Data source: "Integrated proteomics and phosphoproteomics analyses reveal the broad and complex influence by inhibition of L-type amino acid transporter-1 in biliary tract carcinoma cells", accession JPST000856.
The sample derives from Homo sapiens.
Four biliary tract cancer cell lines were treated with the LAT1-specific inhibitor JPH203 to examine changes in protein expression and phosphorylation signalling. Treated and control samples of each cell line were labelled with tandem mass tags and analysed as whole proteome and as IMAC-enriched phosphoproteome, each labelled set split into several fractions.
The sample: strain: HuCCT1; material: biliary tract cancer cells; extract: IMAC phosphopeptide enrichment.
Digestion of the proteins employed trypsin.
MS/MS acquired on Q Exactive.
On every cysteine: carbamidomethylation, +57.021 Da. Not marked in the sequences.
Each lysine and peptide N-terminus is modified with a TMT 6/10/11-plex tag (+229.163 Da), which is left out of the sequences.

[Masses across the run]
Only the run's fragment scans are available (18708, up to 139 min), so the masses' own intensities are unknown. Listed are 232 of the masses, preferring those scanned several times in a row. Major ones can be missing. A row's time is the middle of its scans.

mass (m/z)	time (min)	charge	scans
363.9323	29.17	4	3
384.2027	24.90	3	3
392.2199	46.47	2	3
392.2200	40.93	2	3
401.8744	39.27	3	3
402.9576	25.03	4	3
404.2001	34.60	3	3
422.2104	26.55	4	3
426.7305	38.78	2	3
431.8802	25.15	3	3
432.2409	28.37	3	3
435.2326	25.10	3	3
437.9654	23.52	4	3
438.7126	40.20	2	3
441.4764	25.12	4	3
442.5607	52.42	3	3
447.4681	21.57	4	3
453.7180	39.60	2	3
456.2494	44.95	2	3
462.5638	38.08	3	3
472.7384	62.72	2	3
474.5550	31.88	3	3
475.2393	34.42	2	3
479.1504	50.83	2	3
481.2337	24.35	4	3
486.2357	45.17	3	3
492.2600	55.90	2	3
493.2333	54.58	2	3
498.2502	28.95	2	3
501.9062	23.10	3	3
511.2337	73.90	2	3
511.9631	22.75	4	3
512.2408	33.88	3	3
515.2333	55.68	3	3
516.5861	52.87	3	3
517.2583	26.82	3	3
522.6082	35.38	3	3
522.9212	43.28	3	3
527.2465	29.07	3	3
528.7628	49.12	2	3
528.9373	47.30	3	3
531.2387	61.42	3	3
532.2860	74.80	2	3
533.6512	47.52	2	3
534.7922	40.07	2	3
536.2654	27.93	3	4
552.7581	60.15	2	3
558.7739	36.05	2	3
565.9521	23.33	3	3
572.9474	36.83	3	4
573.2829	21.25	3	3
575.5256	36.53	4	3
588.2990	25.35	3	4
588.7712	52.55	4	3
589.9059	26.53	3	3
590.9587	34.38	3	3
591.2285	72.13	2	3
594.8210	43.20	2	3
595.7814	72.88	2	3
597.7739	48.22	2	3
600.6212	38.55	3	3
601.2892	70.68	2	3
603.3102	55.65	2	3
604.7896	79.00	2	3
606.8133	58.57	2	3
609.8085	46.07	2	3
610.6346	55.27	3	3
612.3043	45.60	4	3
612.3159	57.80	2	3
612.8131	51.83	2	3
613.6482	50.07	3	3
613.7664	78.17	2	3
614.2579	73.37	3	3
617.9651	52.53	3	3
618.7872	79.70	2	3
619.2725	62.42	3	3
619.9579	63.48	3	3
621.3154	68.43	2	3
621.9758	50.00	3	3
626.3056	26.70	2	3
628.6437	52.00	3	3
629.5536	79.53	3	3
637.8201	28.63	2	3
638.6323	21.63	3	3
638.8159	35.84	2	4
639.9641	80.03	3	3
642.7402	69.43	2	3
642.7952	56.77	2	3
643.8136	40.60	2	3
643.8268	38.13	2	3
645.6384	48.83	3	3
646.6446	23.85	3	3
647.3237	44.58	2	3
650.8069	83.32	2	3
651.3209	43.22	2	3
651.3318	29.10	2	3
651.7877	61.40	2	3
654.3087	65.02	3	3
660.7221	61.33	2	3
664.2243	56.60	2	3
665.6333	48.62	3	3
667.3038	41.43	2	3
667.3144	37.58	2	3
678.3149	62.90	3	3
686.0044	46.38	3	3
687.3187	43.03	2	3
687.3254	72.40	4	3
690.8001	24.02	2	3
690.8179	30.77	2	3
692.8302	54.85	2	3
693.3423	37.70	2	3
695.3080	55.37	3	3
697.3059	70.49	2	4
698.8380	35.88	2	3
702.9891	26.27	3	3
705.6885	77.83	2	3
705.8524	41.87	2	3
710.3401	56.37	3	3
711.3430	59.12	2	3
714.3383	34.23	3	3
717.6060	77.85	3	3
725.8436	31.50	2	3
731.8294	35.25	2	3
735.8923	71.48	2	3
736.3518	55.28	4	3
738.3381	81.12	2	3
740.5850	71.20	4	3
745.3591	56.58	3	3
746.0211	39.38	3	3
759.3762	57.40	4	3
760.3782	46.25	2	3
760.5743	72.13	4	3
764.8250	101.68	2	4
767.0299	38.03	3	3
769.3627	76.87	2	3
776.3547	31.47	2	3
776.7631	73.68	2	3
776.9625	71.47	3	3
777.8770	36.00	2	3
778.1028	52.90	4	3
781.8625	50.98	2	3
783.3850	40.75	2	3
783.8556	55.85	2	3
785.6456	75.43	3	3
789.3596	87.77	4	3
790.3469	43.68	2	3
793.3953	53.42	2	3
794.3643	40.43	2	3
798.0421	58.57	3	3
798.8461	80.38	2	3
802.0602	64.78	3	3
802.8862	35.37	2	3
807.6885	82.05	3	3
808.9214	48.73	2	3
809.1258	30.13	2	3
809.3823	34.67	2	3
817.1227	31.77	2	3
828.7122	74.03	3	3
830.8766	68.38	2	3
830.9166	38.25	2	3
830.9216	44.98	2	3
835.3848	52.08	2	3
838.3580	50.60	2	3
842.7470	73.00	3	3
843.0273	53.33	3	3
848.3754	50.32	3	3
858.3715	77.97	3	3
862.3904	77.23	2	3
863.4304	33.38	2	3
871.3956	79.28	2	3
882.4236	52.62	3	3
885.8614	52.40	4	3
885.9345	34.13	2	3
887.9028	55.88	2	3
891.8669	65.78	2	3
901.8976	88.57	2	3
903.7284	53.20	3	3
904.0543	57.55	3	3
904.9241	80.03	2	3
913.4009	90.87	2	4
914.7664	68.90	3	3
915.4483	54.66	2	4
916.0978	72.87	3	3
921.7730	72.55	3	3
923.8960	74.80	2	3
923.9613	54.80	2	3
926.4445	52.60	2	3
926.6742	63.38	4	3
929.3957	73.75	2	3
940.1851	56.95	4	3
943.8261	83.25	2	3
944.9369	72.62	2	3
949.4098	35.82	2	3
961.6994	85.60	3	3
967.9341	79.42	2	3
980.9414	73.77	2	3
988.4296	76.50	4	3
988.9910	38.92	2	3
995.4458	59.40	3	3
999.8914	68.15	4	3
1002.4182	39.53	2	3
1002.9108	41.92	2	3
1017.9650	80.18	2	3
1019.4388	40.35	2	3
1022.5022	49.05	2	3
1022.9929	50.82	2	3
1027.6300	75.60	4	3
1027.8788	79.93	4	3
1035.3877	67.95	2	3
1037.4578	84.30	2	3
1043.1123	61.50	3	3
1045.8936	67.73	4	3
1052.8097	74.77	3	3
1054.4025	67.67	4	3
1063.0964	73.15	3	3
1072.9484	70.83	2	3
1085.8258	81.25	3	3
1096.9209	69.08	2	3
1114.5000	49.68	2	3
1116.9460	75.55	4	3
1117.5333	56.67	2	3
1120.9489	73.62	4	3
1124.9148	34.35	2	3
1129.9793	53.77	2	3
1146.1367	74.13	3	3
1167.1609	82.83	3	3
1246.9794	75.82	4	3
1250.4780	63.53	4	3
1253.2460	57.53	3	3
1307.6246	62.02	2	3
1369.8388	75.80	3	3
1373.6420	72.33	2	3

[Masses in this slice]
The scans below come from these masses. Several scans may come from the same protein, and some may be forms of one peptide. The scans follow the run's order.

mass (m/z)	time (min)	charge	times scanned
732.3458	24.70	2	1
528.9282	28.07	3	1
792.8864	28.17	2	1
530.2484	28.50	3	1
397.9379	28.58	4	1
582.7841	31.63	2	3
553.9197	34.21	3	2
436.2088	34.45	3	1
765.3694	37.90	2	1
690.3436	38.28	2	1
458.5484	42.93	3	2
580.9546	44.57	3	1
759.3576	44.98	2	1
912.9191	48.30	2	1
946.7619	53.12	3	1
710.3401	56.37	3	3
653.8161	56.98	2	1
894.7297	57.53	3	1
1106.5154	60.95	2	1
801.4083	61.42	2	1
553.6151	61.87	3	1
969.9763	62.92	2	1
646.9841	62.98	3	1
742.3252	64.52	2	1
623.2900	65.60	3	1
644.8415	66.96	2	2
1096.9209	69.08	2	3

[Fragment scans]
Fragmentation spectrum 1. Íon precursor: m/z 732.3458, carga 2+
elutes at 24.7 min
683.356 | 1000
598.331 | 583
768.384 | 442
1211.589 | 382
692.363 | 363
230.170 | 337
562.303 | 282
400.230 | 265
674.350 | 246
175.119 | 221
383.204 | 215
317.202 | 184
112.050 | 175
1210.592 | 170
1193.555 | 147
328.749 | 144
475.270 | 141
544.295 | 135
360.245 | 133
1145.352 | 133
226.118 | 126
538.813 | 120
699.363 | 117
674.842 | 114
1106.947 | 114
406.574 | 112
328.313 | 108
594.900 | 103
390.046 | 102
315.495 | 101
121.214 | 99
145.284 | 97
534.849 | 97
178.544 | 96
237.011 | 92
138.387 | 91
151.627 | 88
Annotation:
- 175.119: y1 +R
- 400.230: y3 +PQ
- 598.331: y5 +PT
- 317.202: b1 +S
- 475.270: b3 +AS
- 562.303: b4 +S
- 699.363: b5 +H
- 383.204: y3-NH3
- 544.295: b4-H2O
- 768.384: b6-H3PO4
- 360.245: a2
- 683.356: parent-H3PO4 2+
- 226.118: PQ internal
- 230.170: tag ion
Candidates:
1. SASSHS(ph)PTPQR | 99%
From: Dynamin-2 (DNM2, P50570)

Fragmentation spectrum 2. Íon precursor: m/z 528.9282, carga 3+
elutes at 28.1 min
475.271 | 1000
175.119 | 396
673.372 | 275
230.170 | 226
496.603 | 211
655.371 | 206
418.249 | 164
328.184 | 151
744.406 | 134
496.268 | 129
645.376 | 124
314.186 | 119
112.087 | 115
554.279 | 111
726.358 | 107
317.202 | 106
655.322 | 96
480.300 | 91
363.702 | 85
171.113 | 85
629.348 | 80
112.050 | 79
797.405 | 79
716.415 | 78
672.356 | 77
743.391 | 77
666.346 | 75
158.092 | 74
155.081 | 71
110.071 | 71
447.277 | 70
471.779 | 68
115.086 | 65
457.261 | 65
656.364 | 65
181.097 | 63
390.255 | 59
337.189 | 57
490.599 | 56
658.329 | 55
Annotation:
- 175.119: y1 +R
- 317.202: b1 +S
- 418.249: b2 +T
- 475.271: b3 +G
- 673.372: b5 +PT
- 744.406: b6 +A
- 158.092: y1-NH3
- 672.356: y6-H3PO4
- 743.391: y7-H3PO4
- 457.261: b3-H2O
- 390.255: a2
- 447.277: a3
- 645.376: a5
- 716.415: a6
- 496.268: parent-H3PO4 3+
- 155.081: GP internal
- 112.087: immonium R-NH3
- 230.170: tag ion
- 496.603: parent-H3PO4 3+ M+1
Candidates:
1. STGPTAATGS(ph)NRR | 65%
2. STGPTAAT(ph)GSNRR | 30%
From: Vesicle-associated membrane protein 3 (VAMP3, Q15836)

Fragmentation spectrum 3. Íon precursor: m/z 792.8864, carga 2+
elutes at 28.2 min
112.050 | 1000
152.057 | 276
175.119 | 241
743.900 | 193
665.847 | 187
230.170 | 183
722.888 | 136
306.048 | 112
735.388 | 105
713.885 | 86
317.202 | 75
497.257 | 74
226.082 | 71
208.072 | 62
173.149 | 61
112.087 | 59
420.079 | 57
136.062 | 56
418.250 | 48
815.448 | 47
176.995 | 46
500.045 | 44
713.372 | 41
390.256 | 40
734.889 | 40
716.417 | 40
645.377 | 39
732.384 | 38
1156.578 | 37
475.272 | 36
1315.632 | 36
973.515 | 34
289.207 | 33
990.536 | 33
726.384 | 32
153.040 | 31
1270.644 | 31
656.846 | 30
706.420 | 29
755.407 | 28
Annotation:
- 175.119: y1 +R
- 317.202: b1 +S
- 418.250: b2 +T
- 475.272: b3 +G
- 815.448: b7
- 973.515: b9 +TG
- 1156.578: b11-H3PO4
- 656.846: b12-H3PO4 2+
- 289.207: a1
- 390.256: a2
- 743.900: parent-H3PO4 2+
- 112.087: immonium R-NH3
- 230.170: tag ion
Candidates:
1. STGPTAATGS(ph)NRR | 95%
From: Vesicle-associated membrane protein 3 (VAMP3, Q15836)

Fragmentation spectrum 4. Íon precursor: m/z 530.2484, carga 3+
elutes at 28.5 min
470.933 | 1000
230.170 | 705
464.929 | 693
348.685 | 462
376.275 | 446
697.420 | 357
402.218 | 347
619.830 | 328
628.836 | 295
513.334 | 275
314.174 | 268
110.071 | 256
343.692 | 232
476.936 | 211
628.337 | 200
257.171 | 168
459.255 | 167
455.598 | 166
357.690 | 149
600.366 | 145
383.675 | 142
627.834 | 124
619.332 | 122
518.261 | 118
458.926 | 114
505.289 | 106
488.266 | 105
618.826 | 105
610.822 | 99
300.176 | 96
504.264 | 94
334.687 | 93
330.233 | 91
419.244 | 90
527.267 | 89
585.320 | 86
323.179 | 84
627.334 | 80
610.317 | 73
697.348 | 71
Annotation:
- 376.275: y1 +K
- 513.334: y2 +H
- 257.171: y2 2+
- 600.366: y3 +S
- 697.420: y4 +P
- 402.218: b2 +GD
- 627.334: b4-H3PO4
- 314.174: b4-H3PO4 2+
- 110.071: immonium H
- 230.170: tag ion
Candidates:
1. GDS(ph)RS(ph)PSHK | 98%
From: Serine/arginine repetitive matrix protein 2 (SRRM2, Q9UQ35)

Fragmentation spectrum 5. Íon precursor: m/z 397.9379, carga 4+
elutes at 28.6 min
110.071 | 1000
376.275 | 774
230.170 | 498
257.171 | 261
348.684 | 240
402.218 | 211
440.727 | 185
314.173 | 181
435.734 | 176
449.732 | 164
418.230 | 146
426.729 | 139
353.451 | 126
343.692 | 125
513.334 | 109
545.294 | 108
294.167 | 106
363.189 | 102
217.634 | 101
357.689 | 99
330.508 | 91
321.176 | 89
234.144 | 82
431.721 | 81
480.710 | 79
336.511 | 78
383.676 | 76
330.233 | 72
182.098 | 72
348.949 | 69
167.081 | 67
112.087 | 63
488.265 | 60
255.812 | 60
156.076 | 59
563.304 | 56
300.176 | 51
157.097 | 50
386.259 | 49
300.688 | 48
Annotation:
- 376.275: y1 +K
- 513.334: y2 +H
- 257.171: y2 2+
- 300.688: y3 2+ +S
- 402.218: b2 +GD
- 314.173: b4-H3PO4 2+
- 110.071: immonium H
- 112.087: immonium R-NH3
- 230.170: tag ion
Candidates:
1. GDS(ph)RS(ph)PSHK | 45%
2. GDS(ph)RSPS(ph)HK | 40%
3. GDSRS(ph)PS(ph)HK | 15%
From: Serine/arginine repetitive matrix protein 2 (SRRM2, Q9UQ35)

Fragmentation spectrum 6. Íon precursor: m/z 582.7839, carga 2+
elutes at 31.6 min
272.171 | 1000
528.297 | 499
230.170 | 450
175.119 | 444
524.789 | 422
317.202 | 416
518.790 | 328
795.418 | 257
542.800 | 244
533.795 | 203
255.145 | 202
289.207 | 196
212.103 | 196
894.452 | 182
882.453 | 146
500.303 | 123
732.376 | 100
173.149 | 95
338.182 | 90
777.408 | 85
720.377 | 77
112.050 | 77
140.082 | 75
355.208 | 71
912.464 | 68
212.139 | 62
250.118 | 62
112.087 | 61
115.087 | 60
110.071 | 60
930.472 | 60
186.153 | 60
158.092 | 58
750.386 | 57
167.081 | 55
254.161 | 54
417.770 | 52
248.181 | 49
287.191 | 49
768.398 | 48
Annotation:
- 175.119: y1 +R
- 272.171: y2 +P
- 317.202: b1 +S
- 528.297: b3 +PN
- 158.092: y1-NH3
- 254.161: y2-H2O
- 255.145: y2-NH3
- 355.208: y3-H3PO4
- 750.386: y7-H3PO4
- 795.418: b6-H3PO4
- 289.207: a1
- 500.303: a3
- 533.795: parent-H3PO4 2+
- 212.103: PN internal
- 112.087: immonium R-NH3
- 230.170: tag ion
Candidates:
1. SPNPST(ph)PR | 95%
From: Ribosomal L1 domain-containing protein 1 (RSL1D1, O76021)

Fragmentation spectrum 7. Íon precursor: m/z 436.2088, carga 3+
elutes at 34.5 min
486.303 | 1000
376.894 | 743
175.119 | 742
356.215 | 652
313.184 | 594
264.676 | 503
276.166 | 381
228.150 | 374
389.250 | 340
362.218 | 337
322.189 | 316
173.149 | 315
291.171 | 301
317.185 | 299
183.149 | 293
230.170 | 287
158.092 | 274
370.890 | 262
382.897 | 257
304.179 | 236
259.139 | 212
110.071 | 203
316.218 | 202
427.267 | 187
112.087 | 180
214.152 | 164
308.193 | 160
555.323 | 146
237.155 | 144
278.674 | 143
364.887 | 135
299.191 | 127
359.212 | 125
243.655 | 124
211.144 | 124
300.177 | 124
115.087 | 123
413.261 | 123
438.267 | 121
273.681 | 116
Annotation:
- 175.119: y1 +R
- 276.166: y2 +T
- 389.250: y3 +I
- 486.303: y4 +P
- 243.655: y4 2+
- 158.092: y1-NH3
- 259.139: y2-NH3
- 555.323: y5-H3PO4
- 228.150: b2-H3PO4 2+
- 278.674: b3-H3PO4 2+
- 112.087: immonium R-NH3
- 230.170: tag ion
Candidates:
1. S(ph)RTS(ph)PITR | 80%
2. SRT(ph)S(ph)PITR | 15%
From: Serine/arginine repetitive matrix protein 2 (SRRM2, Q9UQ35)

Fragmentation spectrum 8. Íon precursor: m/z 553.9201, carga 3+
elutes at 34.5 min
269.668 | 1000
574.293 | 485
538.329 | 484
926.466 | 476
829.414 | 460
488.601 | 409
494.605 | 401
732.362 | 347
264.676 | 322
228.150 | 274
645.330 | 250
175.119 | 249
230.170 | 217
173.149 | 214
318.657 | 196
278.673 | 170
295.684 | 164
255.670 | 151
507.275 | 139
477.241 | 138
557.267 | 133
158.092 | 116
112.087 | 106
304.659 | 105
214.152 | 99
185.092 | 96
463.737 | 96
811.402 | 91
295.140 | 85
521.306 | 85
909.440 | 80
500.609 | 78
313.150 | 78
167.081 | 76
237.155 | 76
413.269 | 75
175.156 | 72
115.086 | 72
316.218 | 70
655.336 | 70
Annotation:
- 175.119: y1 +R
- 477.241: y4 +SQS
- 574.293: y5 +P
- 645.330: y6 +A
- 732.362: y7 +S
- 829.414: y8 +P
- 926.466: y9 +P
- 463.737: y9 2+
- 158.092: y1-NH3
- 557.267: y5-NH3
- 811.402: y8-H2O
- 909.440: y9-NH3
- 228.150: b2-H3PO4 2+
- 318.657: b3-H3PO4 2+
- 167.081: PS-H2O internal
- 185.092: PS internal
- 295.140: PSQ-H2O internal
- 313.150: PSQ internal
- 112.087: immonium R-NH3
- 230.170: tag ion
Candidates:
1. S(ph)RT(ph)PPSAPSQSR | 99%
From: Serine/arginine repetitive matrix protein 2 (SRRM2, Q9UQ35)

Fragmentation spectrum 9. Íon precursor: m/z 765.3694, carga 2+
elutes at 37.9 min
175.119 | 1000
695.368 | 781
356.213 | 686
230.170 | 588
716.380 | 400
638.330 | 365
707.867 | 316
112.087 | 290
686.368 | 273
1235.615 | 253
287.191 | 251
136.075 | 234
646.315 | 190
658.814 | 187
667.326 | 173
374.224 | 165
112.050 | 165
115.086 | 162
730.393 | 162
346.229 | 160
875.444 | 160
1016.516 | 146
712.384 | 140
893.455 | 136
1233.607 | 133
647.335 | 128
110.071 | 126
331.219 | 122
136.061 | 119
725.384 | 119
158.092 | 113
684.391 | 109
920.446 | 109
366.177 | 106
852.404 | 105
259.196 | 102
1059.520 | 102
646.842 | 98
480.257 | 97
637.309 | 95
Annotation:
- 175.119: y1 +R
- 331.219: y2 +R
- 287.191: b1 +G
- 158.092: y1-NH3
- 1059.520: y9-NH3
- 356.213: b2-H3PO4
- 712.384: b6-H3PO4
- 875.444: b7-H3PO4
- 259.196: a1
- 716.380: parent-H3PO4 2+
- 112.087: immonium R-NH3
- 136.075: immonium Y
- 230.170: tag ion
Candidates:
1. GS(ph)PTSAYPERR | 90%
2. GSPT(ph)SAYPERR | 5%
From: Protein FAM83H (FAM83H, Q6ZRV2)

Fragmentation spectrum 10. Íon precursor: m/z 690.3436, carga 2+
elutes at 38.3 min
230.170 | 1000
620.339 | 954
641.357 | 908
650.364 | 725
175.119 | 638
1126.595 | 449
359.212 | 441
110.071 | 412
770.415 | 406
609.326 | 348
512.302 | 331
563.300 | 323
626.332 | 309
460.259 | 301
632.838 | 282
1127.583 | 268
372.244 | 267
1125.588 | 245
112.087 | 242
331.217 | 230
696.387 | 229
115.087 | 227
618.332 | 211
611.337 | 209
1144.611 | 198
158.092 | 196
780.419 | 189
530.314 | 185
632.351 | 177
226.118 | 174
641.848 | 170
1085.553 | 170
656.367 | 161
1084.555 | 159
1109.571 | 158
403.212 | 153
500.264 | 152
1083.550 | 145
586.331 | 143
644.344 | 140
Annotation:
- 175.119: y1 +R
- 403.212: y3 +PM
- 656.367: y5 +PR
- 359.212: b1 +E
- 460.259: b2 +T
- 158.092: y1-NH3
- 626.332: b4-H3PO4
- 331.217: a1
- 112.087: immonium R-NH3
- 230.170: tag ion
Candidates:
1. ETPS(ph)PRPMR | 90%
From: Serine/arginine repetitive matrix protein 2 (SRRM2, Q9UQ35)

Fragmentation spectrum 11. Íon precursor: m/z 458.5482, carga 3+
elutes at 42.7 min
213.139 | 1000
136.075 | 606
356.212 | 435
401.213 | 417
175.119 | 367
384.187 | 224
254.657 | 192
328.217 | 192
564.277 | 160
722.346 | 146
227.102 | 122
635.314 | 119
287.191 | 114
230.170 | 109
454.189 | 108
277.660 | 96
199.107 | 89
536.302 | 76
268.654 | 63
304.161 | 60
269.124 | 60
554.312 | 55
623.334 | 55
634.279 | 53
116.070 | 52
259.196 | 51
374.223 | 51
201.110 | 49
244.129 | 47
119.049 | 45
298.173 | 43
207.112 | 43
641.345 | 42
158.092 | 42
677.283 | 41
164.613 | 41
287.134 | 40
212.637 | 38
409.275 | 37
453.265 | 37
Annotation:
- 175.119: y1 +R
- 304.161: y2 +E
- 401.213: y3 +P
- 201.110: y3 2+
- 564.277: y4 +Y
- 635.314: y5 +A
- 722.346: y6 +S
- 287.191: b1 +G
- 454.189: b2 +S(ph)
- 158.092: y1-NH3
- 287.134: y2-NH3
- 384.187: y3-NH3
- 356.212: b2-H3PO4
- 453.265: b3-H3PO4
- 554.312: b4-H3PO4
- 634.279: b4-H2O
- 641.345: b5-H3PO4
- 259.196: a1
- 199.107: PT internal
- 227.102: PE internal
- 136.075: immonium Y
- 230.170: tag ion
Candidates:
1. GS(ph)PTSAYPER | 98%
From: Protein FAM83H (FAM83H, Q6ZRV2)

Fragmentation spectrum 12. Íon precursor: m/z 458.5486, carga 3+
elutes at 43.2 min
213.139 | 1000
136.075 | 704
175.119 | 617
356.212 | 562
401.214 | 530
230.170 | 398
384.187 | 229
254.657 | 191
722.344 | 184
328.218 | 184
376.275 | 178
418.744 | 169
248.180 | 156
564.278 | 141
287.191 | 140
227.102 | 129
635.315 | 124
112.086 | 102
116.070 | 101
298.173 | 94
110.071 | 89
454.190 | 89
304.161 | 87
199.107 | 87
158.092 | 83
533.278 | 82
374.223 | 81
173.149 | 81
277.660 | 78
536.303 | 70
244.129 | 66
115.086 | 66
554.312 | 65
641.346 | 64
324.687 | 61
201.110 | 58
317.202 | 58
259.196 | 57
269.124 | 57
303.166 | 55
The same precursor as scan 11. The peaks in common include scan 11's b2, y1, y2, y3, y3 2+, y4, y5 and y6.
Annotation:
- 175.119: y1 +R
- 304.161: y2 +E
- 401.214: y3 +P
- 201.110: y3 2+
- 564.278: y4 +Y
- 635.315: y5 +A
- 722.344: y6 +S
- 287.191: b1 +G
- 454.190: b2 +S(ph)
- 158.092: y1-NH3
- 384.187: y3-NH3
- 356.212: b2-H3PO4
- 554.312: b4-H3PO4
- 641.346: b5-H3PO4
- 259.196: a1
- 199.107: PT internal
- 227.102: PE internal
- 112.086: immonium R-NH3
- 136.075: immonium Y
- 230.170: tag ion
Candidates:
1. GS(ph)PTSAYPER | 90%
2. GSPT(ph)SAYPER | 10%
From: Protein FAM83H (FAM83H, Q6ZRV2)

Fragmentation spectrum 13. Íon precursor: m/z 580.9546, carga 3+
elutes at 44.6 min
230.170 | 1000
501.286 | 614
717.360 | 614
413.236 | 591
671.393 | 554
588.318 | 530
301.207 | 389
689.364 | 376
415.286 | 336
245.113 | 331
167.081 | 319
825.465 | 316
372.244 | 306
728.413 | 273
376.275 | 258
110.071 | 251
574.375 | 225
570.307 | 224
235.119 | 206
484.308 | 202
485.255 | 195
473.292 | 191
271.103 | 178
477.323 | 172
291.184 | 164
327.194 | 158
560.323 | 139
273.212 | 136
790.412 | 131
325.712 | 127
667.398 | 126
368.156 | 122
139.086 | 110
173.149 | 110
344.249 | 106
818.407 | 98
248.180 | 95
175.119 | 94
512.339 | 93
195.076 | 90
Annotation:
- 245.113: y2 +PE
- 301.207: b1 +A
- 372.244: b2 +A
- 501.286: b3 +E
- 588.318: b4 +S
- 717.360: b5 +E
- 818.407: b6 +T
- 671.393: y4-H3PO4
- 728.413: y5-H3PO4
- 825.465: y6-H3PO4
- 413.236: y6-H3PO4 2+
- 570.307: b4-H2O
- 273.212: a1
- 344.249: a2
- 473.292: a3
- 560.323: a4
- 689.364: a5
- 790.412: a6
- 415.286: GK internal
- 512.339: PGK internal
- 230.170: tag ion
Candidates:
1. AAESETPGKS(ph)PE | 99%
From: Ribosomal L1 domain-containing protein 1 (RSL1D1, O76021)

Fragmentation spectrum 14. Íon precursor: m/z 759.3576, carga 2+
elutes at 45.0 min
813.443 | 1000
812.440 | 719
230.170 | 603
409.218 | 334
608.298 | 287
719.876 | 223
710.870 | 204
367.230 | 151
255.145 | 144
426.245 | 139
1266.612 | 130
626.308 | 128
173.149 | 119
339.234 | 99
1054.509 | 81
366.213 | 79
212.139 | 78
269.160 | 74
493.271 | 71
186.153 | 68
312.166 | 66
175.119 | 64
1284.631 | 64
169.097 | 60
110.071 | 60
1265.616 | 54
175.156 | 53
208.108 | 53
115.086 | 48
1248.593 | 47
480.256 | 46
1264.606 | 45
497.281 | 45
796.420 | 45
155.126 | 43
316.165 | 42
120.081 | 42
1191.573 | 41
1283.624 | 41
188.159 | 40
Annotation:
- 175.119: y1 +R
- 426.245: y4 +PGP
- 497.281: y5 +A
- 812.440: y8 +PAF
- 367.230: b1 +H
- 255.145: y2-NH3
- 312.166: y3-NH3
- 409.218: y4-NH3
- 480.256: y5-NH3
- 493.271: b3-H3PO4
- 608.298: b4-H3PO4
- 339.234: a1
- 316.165: PAF internal
- 110.071: immonium H
- 120.081: immonium F
- 230.170: tag ion
Candidates:
1. HGS(ph)DPAFAPGPR | 99%
From: Protein FAM83H (FAM83H, Q6ZRV2)

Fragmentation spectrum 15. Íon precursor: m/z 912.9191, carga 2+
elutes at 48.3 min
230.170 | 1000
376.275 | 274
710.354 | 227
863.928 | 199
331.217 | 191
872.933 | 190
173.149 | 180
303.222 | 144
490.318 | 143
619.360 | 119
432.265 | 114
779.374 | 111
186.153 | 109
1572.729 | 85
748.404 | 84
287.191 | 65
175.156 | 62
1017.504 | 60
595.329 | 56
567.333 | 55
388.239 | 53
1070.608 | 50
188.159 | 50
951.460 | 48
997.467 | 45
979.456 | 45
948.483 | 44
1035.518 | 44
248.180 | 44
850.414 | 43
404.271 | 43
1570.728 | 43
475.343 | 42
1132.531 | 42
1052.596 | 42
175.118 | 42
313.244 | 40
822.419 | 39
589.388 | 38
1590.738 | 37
Annotation:
- 376.275: y1 +K
- 490.318: y2 +N
- 619.360: y3 +E
- 748.404: y4 +E
- 948.483: y6 +AE
- 331.217: b1 +T
- 432.265: b2 +T
- 595.329: b3 +Y
- 710.354: b4 +D
- 1017.504: y7-H3PO4
- 1132.531: y8-H3PO4
- 779.374: b5-H3PO4
- 850.414: b6-H3PO4
- 979.456: b7-H3PO4
- 303.222: a1
- 404.271: a2
- 567.333: a3
- 863.928: parent-H3PO4 2+
- 230.170: tag ion
Candidates:
1. TTYDS(ph)AEEENK | 99%
From: Claspin (CLSPN, Q9HAW4)

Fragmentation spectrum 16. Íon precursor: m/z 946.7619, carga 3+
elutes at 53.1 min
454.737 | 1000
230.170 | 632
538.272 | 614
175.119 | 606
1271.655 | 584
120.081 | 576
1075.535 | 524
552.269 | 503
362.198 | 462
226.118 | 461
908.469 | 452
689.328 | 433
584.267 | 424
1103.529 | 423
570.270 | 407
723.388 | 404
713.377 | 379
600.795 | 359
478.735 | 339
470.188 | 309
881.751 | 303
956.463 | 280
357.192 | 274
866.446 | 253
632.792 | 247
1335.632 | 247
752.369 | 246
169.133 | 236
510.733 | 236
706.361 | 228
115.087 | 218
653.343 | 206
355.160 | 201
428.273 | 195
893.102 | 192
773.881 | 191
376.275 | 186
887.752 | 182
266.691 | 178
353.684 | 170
Annotation:
- 175.119: y1 +R
- 428.273: y3 +PR
- 510.733: b7 2+
- 584.267: b8 2+ +F
- 632.792: b9 2+ +P
- 723.388: y6-H3PO4
- 362.198: y6-H3PO4 2+
- 908.469: y8-H3PO4
- 454.737: y8-H3PO4 2+
- 689.328: y12-H3PO4 2+
- 713.377: b4-CH4SO
- 956.463: b7-CH4SO
- 1103.529: b8-CH4SO
- 355.160: PQE internal
- 470.188: PQEN(deam) internal
- 120.081: immonium F
- 230.170: tag ion
Candidates:
1. RM(ox)EDEGGFPVPQEN(deam)GQPES(ph)PRR | 90%
From: Protein FAM83H (FAM83H, Q6ZRV2)

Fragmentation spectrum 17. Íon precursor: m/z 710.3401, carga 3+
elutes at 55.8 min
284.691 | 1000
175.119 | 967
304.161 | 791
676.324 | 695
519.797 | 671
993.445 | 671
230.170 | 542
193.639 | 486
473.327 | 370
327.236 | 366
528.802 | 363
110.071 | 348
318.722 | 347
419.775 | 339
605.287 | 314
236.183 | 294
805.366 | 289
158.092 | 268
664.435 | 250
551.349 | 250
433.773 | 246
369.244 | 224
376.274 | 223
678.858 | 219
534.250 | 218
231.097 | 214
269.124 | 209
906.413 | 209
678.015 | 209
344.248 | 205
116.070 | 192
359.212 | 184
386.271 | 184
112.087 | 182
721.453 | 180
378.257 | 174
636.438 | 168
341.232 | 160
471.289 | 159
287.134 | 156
Annotation:
- 175.119: y1 +R
- 304.161: y2 +E
- 534.250: y4 +TE
- 605.287: y5 +A
- 676.324: y6 +A
- 805.366: y7 +E
- 906.413: y8 +T
- 993.445: y9 +S
- 386.271: b1 +R
- 193.639: b1 2+
- 158.092: y1-NH3
- 287.134: y2-NH3
- 284.691: b3-H3PO4 2+
- 341.232: b4-H3PO4 2+
- 433.773: b6-H3PO4 2+
- 519.797: b8-H3PO4 2+
- 231.097: TE internal
- 112.087: immonium R-NH3
- 230.170: tag ion
Candidates:
1. RLS(ph)LGQGDSTEAATEER | 99%
From: Protein FAM83H (FAM83H, Q6ZRV2)

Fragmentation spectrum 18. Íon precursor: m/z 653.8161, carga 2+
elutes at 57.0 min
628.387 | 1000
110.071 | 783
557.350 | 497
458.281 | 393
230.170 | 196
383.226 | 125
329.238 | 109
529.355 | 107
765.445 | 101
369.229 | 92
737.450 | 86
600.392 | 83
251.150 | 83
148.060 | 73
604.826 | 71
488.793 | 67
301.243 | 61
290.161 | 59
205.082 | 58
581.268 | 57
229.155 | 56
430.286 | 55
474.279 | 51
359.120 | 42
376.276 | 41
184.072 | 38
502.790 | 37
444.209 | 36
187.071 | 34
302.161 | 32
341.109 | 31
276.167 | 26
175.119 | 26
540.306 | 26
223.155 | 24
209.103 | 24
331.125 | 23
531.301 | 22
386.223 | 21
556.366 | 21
Annotation:
- 148.060: y1 +E
- 205.082: y2 +G
- 329.238: b1 +V
- 458.281: b2 +E
- 557.350: b3 +V
- 628.387: b4 +A
- 765.445: b5 +H
- 383.226: b5 2+
- 187.071: y2-H2O
- 331.125: y4-H3PO4
- 444.209: y5-H3PO4
- 581.268: y6-H3PO4
- 474.279: b7-H3PO4 2+
- 502.790: b8-H3PO4 2+
- 531.301: b9-H3PO4 2+
- 301.243: a1
- 430.286: a2
- 529.355: a3
- 600.392: a4
- 737.450: a5
- 604.826: parent-H3PO4 2+
- 209.103: AH internal
- 223.155: HI-CO internal
- 251.150: HI internal
- 110.071: immonium H
- 230.170: tag ion
Candidates:
1. VEVAHIS(ph)GGE | 99%
From: Zinc finger and BTB domain-containing protein 11 (ZBTB11, O95625)

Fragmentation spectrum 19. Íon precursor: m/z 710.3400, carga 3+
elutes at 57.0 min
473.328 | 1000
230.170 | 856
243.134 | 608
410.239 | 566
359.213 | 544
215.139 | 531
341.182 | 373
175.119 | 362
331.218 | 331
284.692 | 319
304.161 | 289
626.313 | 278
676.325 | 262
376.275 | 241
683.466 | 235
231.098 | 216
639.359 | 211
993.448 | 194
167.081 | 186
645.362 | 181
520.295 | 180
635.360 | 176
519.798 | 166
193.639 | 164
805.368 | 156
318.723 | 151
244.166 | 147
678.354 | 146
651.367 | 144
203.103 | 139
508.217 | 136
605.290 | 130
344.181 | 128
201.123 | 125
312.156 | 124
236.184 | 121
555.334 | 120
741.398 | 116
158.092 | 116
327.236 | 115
The same precursor as scan 17. Shared peaks include that scan's b1 2+, y1, y2, y5, y6, y7 and y9.
Annotation:
- 175.119: y1 +R
- 304.161: y2 +E
- 605.290: y5 +ATE
- 676.325: y6 +A
- 805.368: y7 +E
- 993.448: y9 +ST
- 193.639: b1 2+ +R
- 158.092: y1-NH3
- 284.692: b3-H3PO4 2+
- 519.798: b8-H3PO4 2+
- 678.354: b11-H3PO4 2+
- 230.170: tag ion
- 520.295: b8-H3PO4 2+ M+1
Candidates:
1. RLS(ph)LGQGDSTEAATEER | 99%
From: Protein FAM83H (FAM83H, Q6ZRV2)

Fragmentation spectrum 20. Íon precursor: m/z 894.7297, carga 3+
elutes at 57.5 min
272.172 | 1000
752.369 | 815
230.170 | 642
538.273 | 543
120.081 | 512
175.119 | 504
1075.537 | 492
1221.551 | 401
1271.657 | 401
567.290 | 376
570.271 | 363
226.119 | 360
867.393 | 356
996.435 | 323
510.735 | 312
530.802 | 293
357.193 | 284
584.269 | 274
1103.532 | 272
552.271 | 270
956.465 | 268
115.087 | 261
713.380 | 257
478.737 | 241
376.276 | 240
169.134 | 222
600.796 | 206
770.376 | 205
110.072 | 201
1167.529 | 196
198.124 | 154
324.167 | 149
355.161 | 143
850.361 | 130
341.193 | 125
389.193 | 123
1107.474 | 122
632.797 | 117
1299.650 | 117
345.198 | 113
Compared with scan 16, the neutral mass is about 156.10 Da lighter. Shared peaks include that scan's b7 2+, b8 2+, b9 2+ and y1. Shifted by that mass: scan 16's y3 to 272.172 (y2 here).
Annotation:
- 175.119: y1 +R
- 272.172: y2 +P
- 389.193: b4 2+
- 510.735: b7 2+ +EGG
- 1167.529: b8 +F
- 584.269: b8 2+
- 632.797: b9 2+ +P
- 341.193: y3-H3PO4
- 567.290: y5-H3PO4
- 752.369: y7-H3PO4
- 867.393: y8-H3PO4
- 996.435: y9-H3PO4
- 1221.551: y11-H3PO4
- 713.380: b4-CH4SO
- 956.465: b7-CH4SO
- 1103.532: b8-CH4SO
- 1299.650: b10-CH4SO
- 198.124: PQ-CO internal
- 226.119: PQ internal
- 355.161: PQE internal
- 120.081: immonium F
- 230.170: tag ion
Candidates:
1. RM(ox)EDEGGFPVPQEN(deam)GQPES(ph)PR | 90%
From: Protein FAM83H (FAM83H, Q6ZRV2)

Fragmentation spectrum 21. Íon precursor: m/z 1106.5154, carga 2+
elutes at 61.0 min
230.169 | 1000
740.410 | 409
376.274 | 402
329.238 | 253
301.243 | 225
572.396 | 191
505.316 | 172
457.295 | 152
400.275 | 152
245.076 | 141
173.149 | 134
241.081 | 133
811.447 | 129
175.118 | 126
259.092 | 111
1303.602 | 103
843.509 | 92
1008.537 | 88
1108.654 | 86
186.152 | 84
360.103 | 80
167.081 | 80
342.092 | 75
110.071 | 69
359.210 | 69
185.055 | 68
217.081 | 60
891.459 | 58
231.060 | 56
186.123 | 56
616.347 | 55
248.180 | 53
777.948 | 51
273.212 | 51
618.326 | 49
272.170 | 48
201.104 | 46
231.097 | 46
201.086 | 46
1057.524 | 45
Annotation:
- 376.274: y1 +K
- 505.316: y2 +E
- 891.459: y6
- 329.238: b1 +V
- 400.275: b2 +A
- 457.295: b3 +G
- 740.410: b6 +PAD
- 811.447: b7 +A
- 616.347: y3-H2O
- 1303.602: y10-H3PO4
- 301.243: a1
- 1057.524: parent-H3PO4 2+
- 201.086: AE internal
- 231.097: EE-CO internal
- 241.081: EE-H2O internal
- 259.092: EE internal
- 230.169: tag ion
Candidates:
1. VAGPADAPMDS(ph)GAEEEK | 99%
From: Histone-lysine N-methyltransferase, H3 lysine-79 specific (DOT1L, Q8TEK3)

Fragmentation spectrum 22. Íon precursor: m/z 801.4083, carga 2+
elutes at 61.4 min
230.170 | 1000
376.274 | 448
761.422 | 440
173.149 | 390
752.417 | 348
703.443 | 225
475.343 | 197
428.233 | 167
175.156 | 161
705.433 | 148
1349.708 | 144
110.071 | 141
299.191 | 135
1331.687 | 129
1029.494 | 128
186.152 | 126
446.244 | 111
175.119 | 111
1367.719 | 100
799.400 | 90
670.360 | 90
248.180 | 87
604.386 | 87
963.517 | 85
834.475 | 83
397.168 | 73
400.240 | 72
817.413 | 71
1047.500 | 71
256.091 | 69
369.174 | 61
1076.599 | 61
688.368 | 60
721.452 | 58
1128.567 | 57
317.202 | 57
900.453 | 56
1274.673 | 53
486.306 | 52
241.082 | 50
Annotation:
- 376.274: y1 +K
- 475.343: y2 +V
- 604.386: y3 +E
- 705.433: y4 +T
- 834.475: y5 +E
- 963.517: y6 +E
- 1076.599: y7 +L
- 397.168: b1 +S(ph)
- 428.233: b2-H3PO4
- 670.360: b4-H3PO4
- 799.400: b5-H3PO4
- 900.453: b6-H3PO4
- 1029.494: b7-H3PO4
- 1128.567: b8-H3PO4
- 369.174: a1
- 752.417: parent-H3PO4 2+
- 230.170: tag ion
Candidates:
1. S(ph)ELEETEVK | 99%
From: Cohesin subunit SA-1 (STAG1, Q8WVM7)

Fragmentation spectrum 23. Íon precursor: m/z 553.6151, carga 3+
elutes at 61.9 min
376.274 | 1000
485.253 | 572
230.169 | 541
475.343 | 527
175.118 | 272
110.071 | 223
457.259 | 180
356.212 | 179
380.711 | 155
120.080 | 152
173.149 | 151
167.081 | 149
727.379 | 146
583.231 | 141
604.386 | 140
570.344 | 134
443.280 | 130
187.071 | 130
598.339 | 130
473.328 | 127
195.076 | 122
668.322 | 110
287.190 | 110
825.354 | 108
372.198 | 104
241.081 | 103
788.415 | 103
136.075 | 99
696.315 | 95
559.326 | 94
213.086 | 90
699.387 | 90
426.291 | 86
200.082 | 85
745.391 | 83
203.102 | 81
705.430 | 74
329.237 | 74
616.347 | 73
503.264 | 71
Compared with scan 22, this peptide measures about 57.02 Da heavier. Shared peaks include scan 22's y1, y2, y3 and y4.
Annotation:
- 376.274: y1 +K
- 475.343: y2 +V
- 604.386: y3 +E
- 705.430: y4 +T
- 287.190: b1 +G
- 583.231: b3 +S(ph)E
- 696.315: b4 +L
- 825.354: b5 +E
- 356.212: b2-H3PO4
- 485.253: b3-H3PO4
- 598.339: b4-H3PO4
- 727.379: b5-H3PO4
- 668.322: a4
- 230.169: tag ion
Candidates:
1. GS(ph)ELEETEVK | 99%
From: Cohesin subunit SA-1 (STAG1, Q8WVM7)

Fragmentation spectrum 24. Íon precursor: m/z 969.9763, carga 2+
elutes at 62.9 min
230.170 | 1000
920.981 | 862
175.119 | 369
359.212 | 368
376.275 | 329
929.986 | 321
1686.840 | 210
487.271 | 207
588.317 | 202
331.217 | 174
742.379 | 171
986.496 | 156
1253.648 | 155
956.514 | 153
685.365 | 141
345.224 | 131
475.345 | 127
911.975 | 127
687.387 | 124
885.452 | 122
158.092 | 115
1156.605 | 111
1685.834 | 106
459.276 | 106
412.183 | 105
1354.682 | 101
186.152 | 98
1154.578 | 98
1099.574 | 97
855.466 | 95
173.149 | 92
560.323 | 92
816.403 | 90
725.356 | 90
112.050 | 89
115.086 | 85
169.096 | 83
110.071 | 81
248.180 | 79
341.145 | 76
Annotation:
- 175.119: y1 +R
- 345.224: y3 +AV
- 685.365: y7
- 742.379: y8 +G
- 855.466: y9 +L
- 956.514: y10 +T
- 359.212: b1 +E
- 487.271: b2 +Q
- 588.317: b3 +T
- 687.387: b4 +V
- 158.092: y1-NH3
- 725.356: y8-NH3
- 1154.578: y12-H3PO4
- 1354.682: y14-H3PO4
- 885.452: b6-H3PO4
- 986.496: b7-H3PO4
- 1099.574: b8-H3PO4
- 1156.605: b9-H3PO4
- 1253.648: b10-H3PO4
- 331.217: a1
- 459.276: a2
- 560.323: a3
- 920.981: parent-H3PO4 2+
- 341.145: PGGE internal
- 412.183: PGGEA internal
- 230.170: tag ion
Candidates:
1. EQTVS(ph)ETLGPGGEAVR | 98%
From: Protein FAM83H (FAM83H, Q6ZRV2)

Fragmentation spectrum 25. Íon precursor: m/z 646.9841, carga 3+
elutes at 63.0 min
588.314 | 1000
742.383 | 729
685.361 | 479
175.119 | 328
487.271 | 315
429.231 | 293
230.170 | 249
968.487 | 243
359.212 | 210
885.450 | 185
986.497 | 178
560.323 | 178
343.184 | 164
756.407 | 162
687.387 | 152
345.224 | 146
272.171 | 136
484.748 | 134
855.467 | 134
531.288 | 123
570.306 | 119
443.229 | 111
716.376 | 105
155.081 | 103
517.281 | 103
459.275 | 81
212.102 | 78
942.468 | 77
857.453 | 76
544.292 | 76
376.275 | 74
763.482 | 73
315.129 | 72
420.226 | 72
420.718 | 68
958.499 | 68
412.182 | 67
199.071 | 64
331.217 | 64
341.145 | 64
Same neutral mass as scan 24, in a different charge state and at about the same time. A modification may sit on another residue here, which would move the fragments between the two sites. The peaks in common include that scan's b1, b2, y1, y3, y7, y8 and y9.
Annotation:
- 175.119: y1 +R
- 345.224: y3 +AV
- 531.288: y5 +GE
- 588.314: y6 +G
- 685.361: y7 +P
- 343.184: y7 2+
- 742.383: y8 +G
- 855.467: y9 +L
- 359.212: b1 +E
- 487.271: b2 +Q
- 570.306: b3-H3PO4
- 756.407: b5-H3PO4
- 885.450: b6-H3PO4
- 986.497: b7-H3PO4
- 331.217: a1
- 459.275: a2
- 155.081: GP internal
- 212.102: GPG internal
- 315.129: GGEA internal
- 341.145: PGGE internal
- 412.182: PGGEA internal
- 230.170: tag ion
Candidates:
1. EQT(ph)VSETLGPGGEAVR | 50%
2. EQTVS(ph)ETLGPGGEAVR | 45%
From: Protein FAM83H (FAM83H, Q6ZRV2)

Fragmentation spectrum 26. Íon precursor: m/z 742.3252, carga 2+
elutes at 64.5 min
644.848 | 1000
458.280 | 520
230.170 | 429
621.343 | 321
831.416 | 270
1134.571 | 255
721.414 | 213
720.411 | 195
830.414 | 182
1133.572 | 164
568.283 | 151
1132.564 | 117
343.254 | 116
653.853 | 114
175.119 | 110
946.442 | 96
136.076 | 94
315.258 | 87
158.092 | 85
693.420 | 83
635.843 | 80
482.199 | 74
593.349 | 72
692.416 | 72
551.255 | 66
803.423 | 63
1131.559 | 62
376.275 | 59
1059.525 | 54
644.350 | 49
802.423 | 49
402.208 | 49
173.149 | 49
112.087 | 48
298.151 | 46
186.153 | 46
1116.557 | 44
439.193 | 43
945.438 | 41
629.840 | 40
Annotation:
- 175.119: y1 +R
- 343.254: b1 +L
- 458.280: b2 +D
- 621.343: b3 +Y
- 720.411: b4 +V
- 158.092: y1-NH3
- 402.208: y4-H3PO4
- 315.258: a1
- 593.349: a3
- 692.416: a4
- 112.087: immonium R-NH3
- 136.076: immonium Y
- 230.170: tag ion
Candidates:
1. LDYVPS(ph)S(ph)ASR | 90%
2. LDYVPS(ph)SAS(ph)R | 10%
From: Protein FAM83H (FAM83H, Q6ZRV2)

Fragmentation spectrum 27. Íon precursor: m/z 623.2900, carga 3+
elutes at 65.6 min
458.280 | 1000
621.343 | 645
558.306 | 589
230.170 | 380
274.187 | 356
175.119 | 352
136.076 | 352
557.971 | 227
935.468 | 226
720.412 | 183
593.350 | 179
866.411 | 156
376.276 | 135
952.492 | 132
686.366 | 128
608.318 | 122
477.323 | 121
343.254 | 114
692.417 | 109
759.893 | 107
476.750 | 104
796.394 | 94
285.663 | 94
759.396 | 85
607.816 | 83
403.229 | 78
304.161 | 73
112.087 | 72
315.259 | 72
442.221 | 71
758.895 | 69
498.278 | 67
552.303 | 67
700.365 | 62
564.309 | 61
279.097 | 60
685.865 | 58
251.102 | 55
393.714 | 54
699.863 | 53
Against scan 26, this peptide measures about 384.21 Da heavier. Shared peaks include that scan's b1, b2, b3, b4 and y1.
Annotation:
- 175.119: y1 +R
- 274.187: y2 +V
- 403.229: y3 +E
- 343.254: b1 +L
- 458.280: b2 +D
- 621.343: b3 +Y
- 720.412: b4 +V
- 393.714: y7-H3PO4 2+
- 315.259: a1
- 593.350: a3
- 692.417: a4
- 251.102: DY-CO internal
- 279.097: DY internal
- 112.087: immonium R-NH3
- 136.076: immonium Y
- 230.170: tag ion
Candidates:
1. LDYVPS(ph)S(ph)ASREVR | 75%
2. LDYVPS(ph)SAS(ph)REVR | 20%
From: Protein FAM83H (FAM83H, Q6ZRV2)

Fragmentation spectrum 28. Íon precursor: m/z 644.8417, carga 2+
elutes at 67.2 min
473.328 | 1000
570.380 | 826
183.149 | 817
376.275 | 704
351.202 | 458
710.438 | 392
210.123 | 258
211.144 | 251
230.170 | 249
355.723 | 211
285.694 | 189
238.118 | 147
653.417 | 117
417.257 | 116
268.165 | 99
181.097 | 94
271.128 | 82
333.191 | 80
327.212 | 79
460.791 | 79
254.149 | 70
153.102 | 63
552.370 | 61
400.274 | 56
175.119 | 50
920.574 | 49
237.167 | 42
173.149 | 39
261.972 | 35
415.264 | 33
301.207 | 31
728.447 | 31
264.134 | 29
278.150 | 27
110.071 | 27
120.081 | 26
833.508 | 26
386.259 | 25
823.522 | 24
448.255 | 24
Annotation: -
Candidates: none found

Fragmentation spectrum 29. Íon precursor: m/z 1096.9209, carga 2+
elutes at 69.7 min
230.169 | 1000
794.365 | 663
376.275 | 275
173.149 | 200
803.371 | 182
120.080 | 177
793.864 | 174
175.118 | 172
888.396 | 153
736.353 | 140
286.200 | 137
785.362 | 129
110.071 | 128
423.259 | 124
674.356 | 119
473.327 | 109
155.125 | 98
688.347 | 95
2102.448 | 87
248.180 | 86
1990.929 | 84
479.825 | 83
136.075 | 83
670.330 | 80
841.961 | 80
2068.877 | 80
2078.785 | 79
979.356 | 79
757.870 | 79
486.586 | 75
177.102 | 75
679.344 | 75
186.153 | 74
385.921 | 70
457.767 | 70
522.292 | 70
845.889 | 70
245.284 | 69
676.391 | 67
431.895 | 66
Annotation: -
Candidates: no confident match

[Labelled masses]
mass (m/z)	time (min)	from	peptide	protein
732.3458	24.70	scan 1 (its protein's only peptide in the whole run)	SASSHS(ph)PTPQR	DNM2 (rests on one peptide)
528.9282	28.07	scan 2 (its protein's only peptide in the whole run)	STGPTAATGS(ph)NRR (site uncertain)	VAMP3 (rests on one peptide)
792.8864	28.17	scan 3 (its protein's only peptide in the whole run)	STGPTAATGS(ph)NRR	VAMP3 (rests on one peptide)
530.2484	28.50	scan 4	GDS(ph)RS(ph)PSHK	SRRM2
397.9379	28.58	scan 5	GDS(ph)RS(ph)PSHK (site uncertain)	SRRM2
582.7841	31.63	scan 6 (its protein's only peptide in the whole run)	SPNPST(ph)PR	RSL1D1 (rests on one peptide)
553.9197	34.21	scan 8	S(ph)RT(ph)PPSAPSQSR	SRRM2
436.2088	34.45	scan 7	S(ph)RTS(ph)PITR (site uncertain)	SRRM2
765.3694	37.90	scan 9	GS(ph)PTSAYPERR (site uncertain)	FAM83H
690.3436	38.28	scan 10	ETPS(ph)PRPMR	SRRM2
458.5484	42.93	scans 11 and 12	GS(ph)PTSAYPER	FAM83H
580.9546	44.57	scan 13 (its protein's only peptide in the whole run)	AAESETPGKS(ph)PE	RSL1D1 (rests on one peptide)
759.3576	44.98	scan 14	HGS(ph)DPAFAPGPR	FAM83H
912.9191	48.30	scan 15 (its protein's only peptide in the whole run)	TTYDS(ph)AEEENK	CLSPN (rests on one peptide)
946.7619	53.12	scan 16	RM(ox)EDEGGFPVPQEN(deam)GQPES(ph)PRR	FAM83H
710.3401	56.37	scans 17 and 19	RLS(ph)LGQGDSTEAATEER	FAM83H
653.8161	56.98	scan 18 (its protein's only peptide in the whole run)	VEVAHIS(ph)GGE	ZBTB11 (rests on one peptide)
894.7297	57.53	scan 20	RM(ox)EDEGGFPVPQEN(deam)GQPES(ph)PR	FAM83H
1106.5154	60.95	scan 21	VAGPADAPMDS(ph)GAEEEK	DOT1L
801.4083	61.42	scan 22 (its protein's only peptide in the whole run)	S(ph)ELEETEVK	STAG1 (rests on one peptide)
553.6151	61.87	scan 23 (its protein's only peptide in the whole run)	GS(ph)ELEETEVK	STAG1 (rests on one peptide)
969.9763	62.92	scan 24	EQTVS(ph)ETLGPGGEAVR	FAM83H
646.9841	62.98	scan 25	EQT(ph)VSETLGPGGEAVR (site uncertain)	FAM83H
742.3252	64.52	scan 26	LDYVPS(ph)S(ph)ASR (site uncertain)	FAM83H
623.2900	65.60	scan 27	LDYVPS(ph)S(ph)ASREVR (site uncertain)	FAM83H
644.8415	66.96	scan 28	not assigned	-
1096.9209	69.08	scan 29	not assigned	-

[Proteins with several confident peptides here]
- Scans 4, 5, 7, 8 and 10: 4 peptides of Serine/arginine repetitive matrix protein 2 (SRRM2, Q9UQ35). These scans cover residues 1972-1979, 2407-2418, 2725-2733 and 2737-2745 of its 2752 residues.
- Scans 6 and 13: 2 peptides of Ribosomal L1 domain-containing protein 1 (RSL1D1, O76021). These scans cover residues 396-403 and 418-429 of its 490 residues.
- Scans 9, 11, 12, 14, 16, 17, 19, 20, 24, 25, 26 and 27: 9 peptides of Protein FAM83H (FAM83H, Q6ZRV2). These scans cover residues 508-532, 712-727, 869-878, 902-912 and 980-1017 of its 1179 residues.
- Scans 22 and 23: 2 peptides of Cohesin subunit SA-1 (STAG1, Q8WVM7). These scans cover residues 23-32 of its 1258 residues.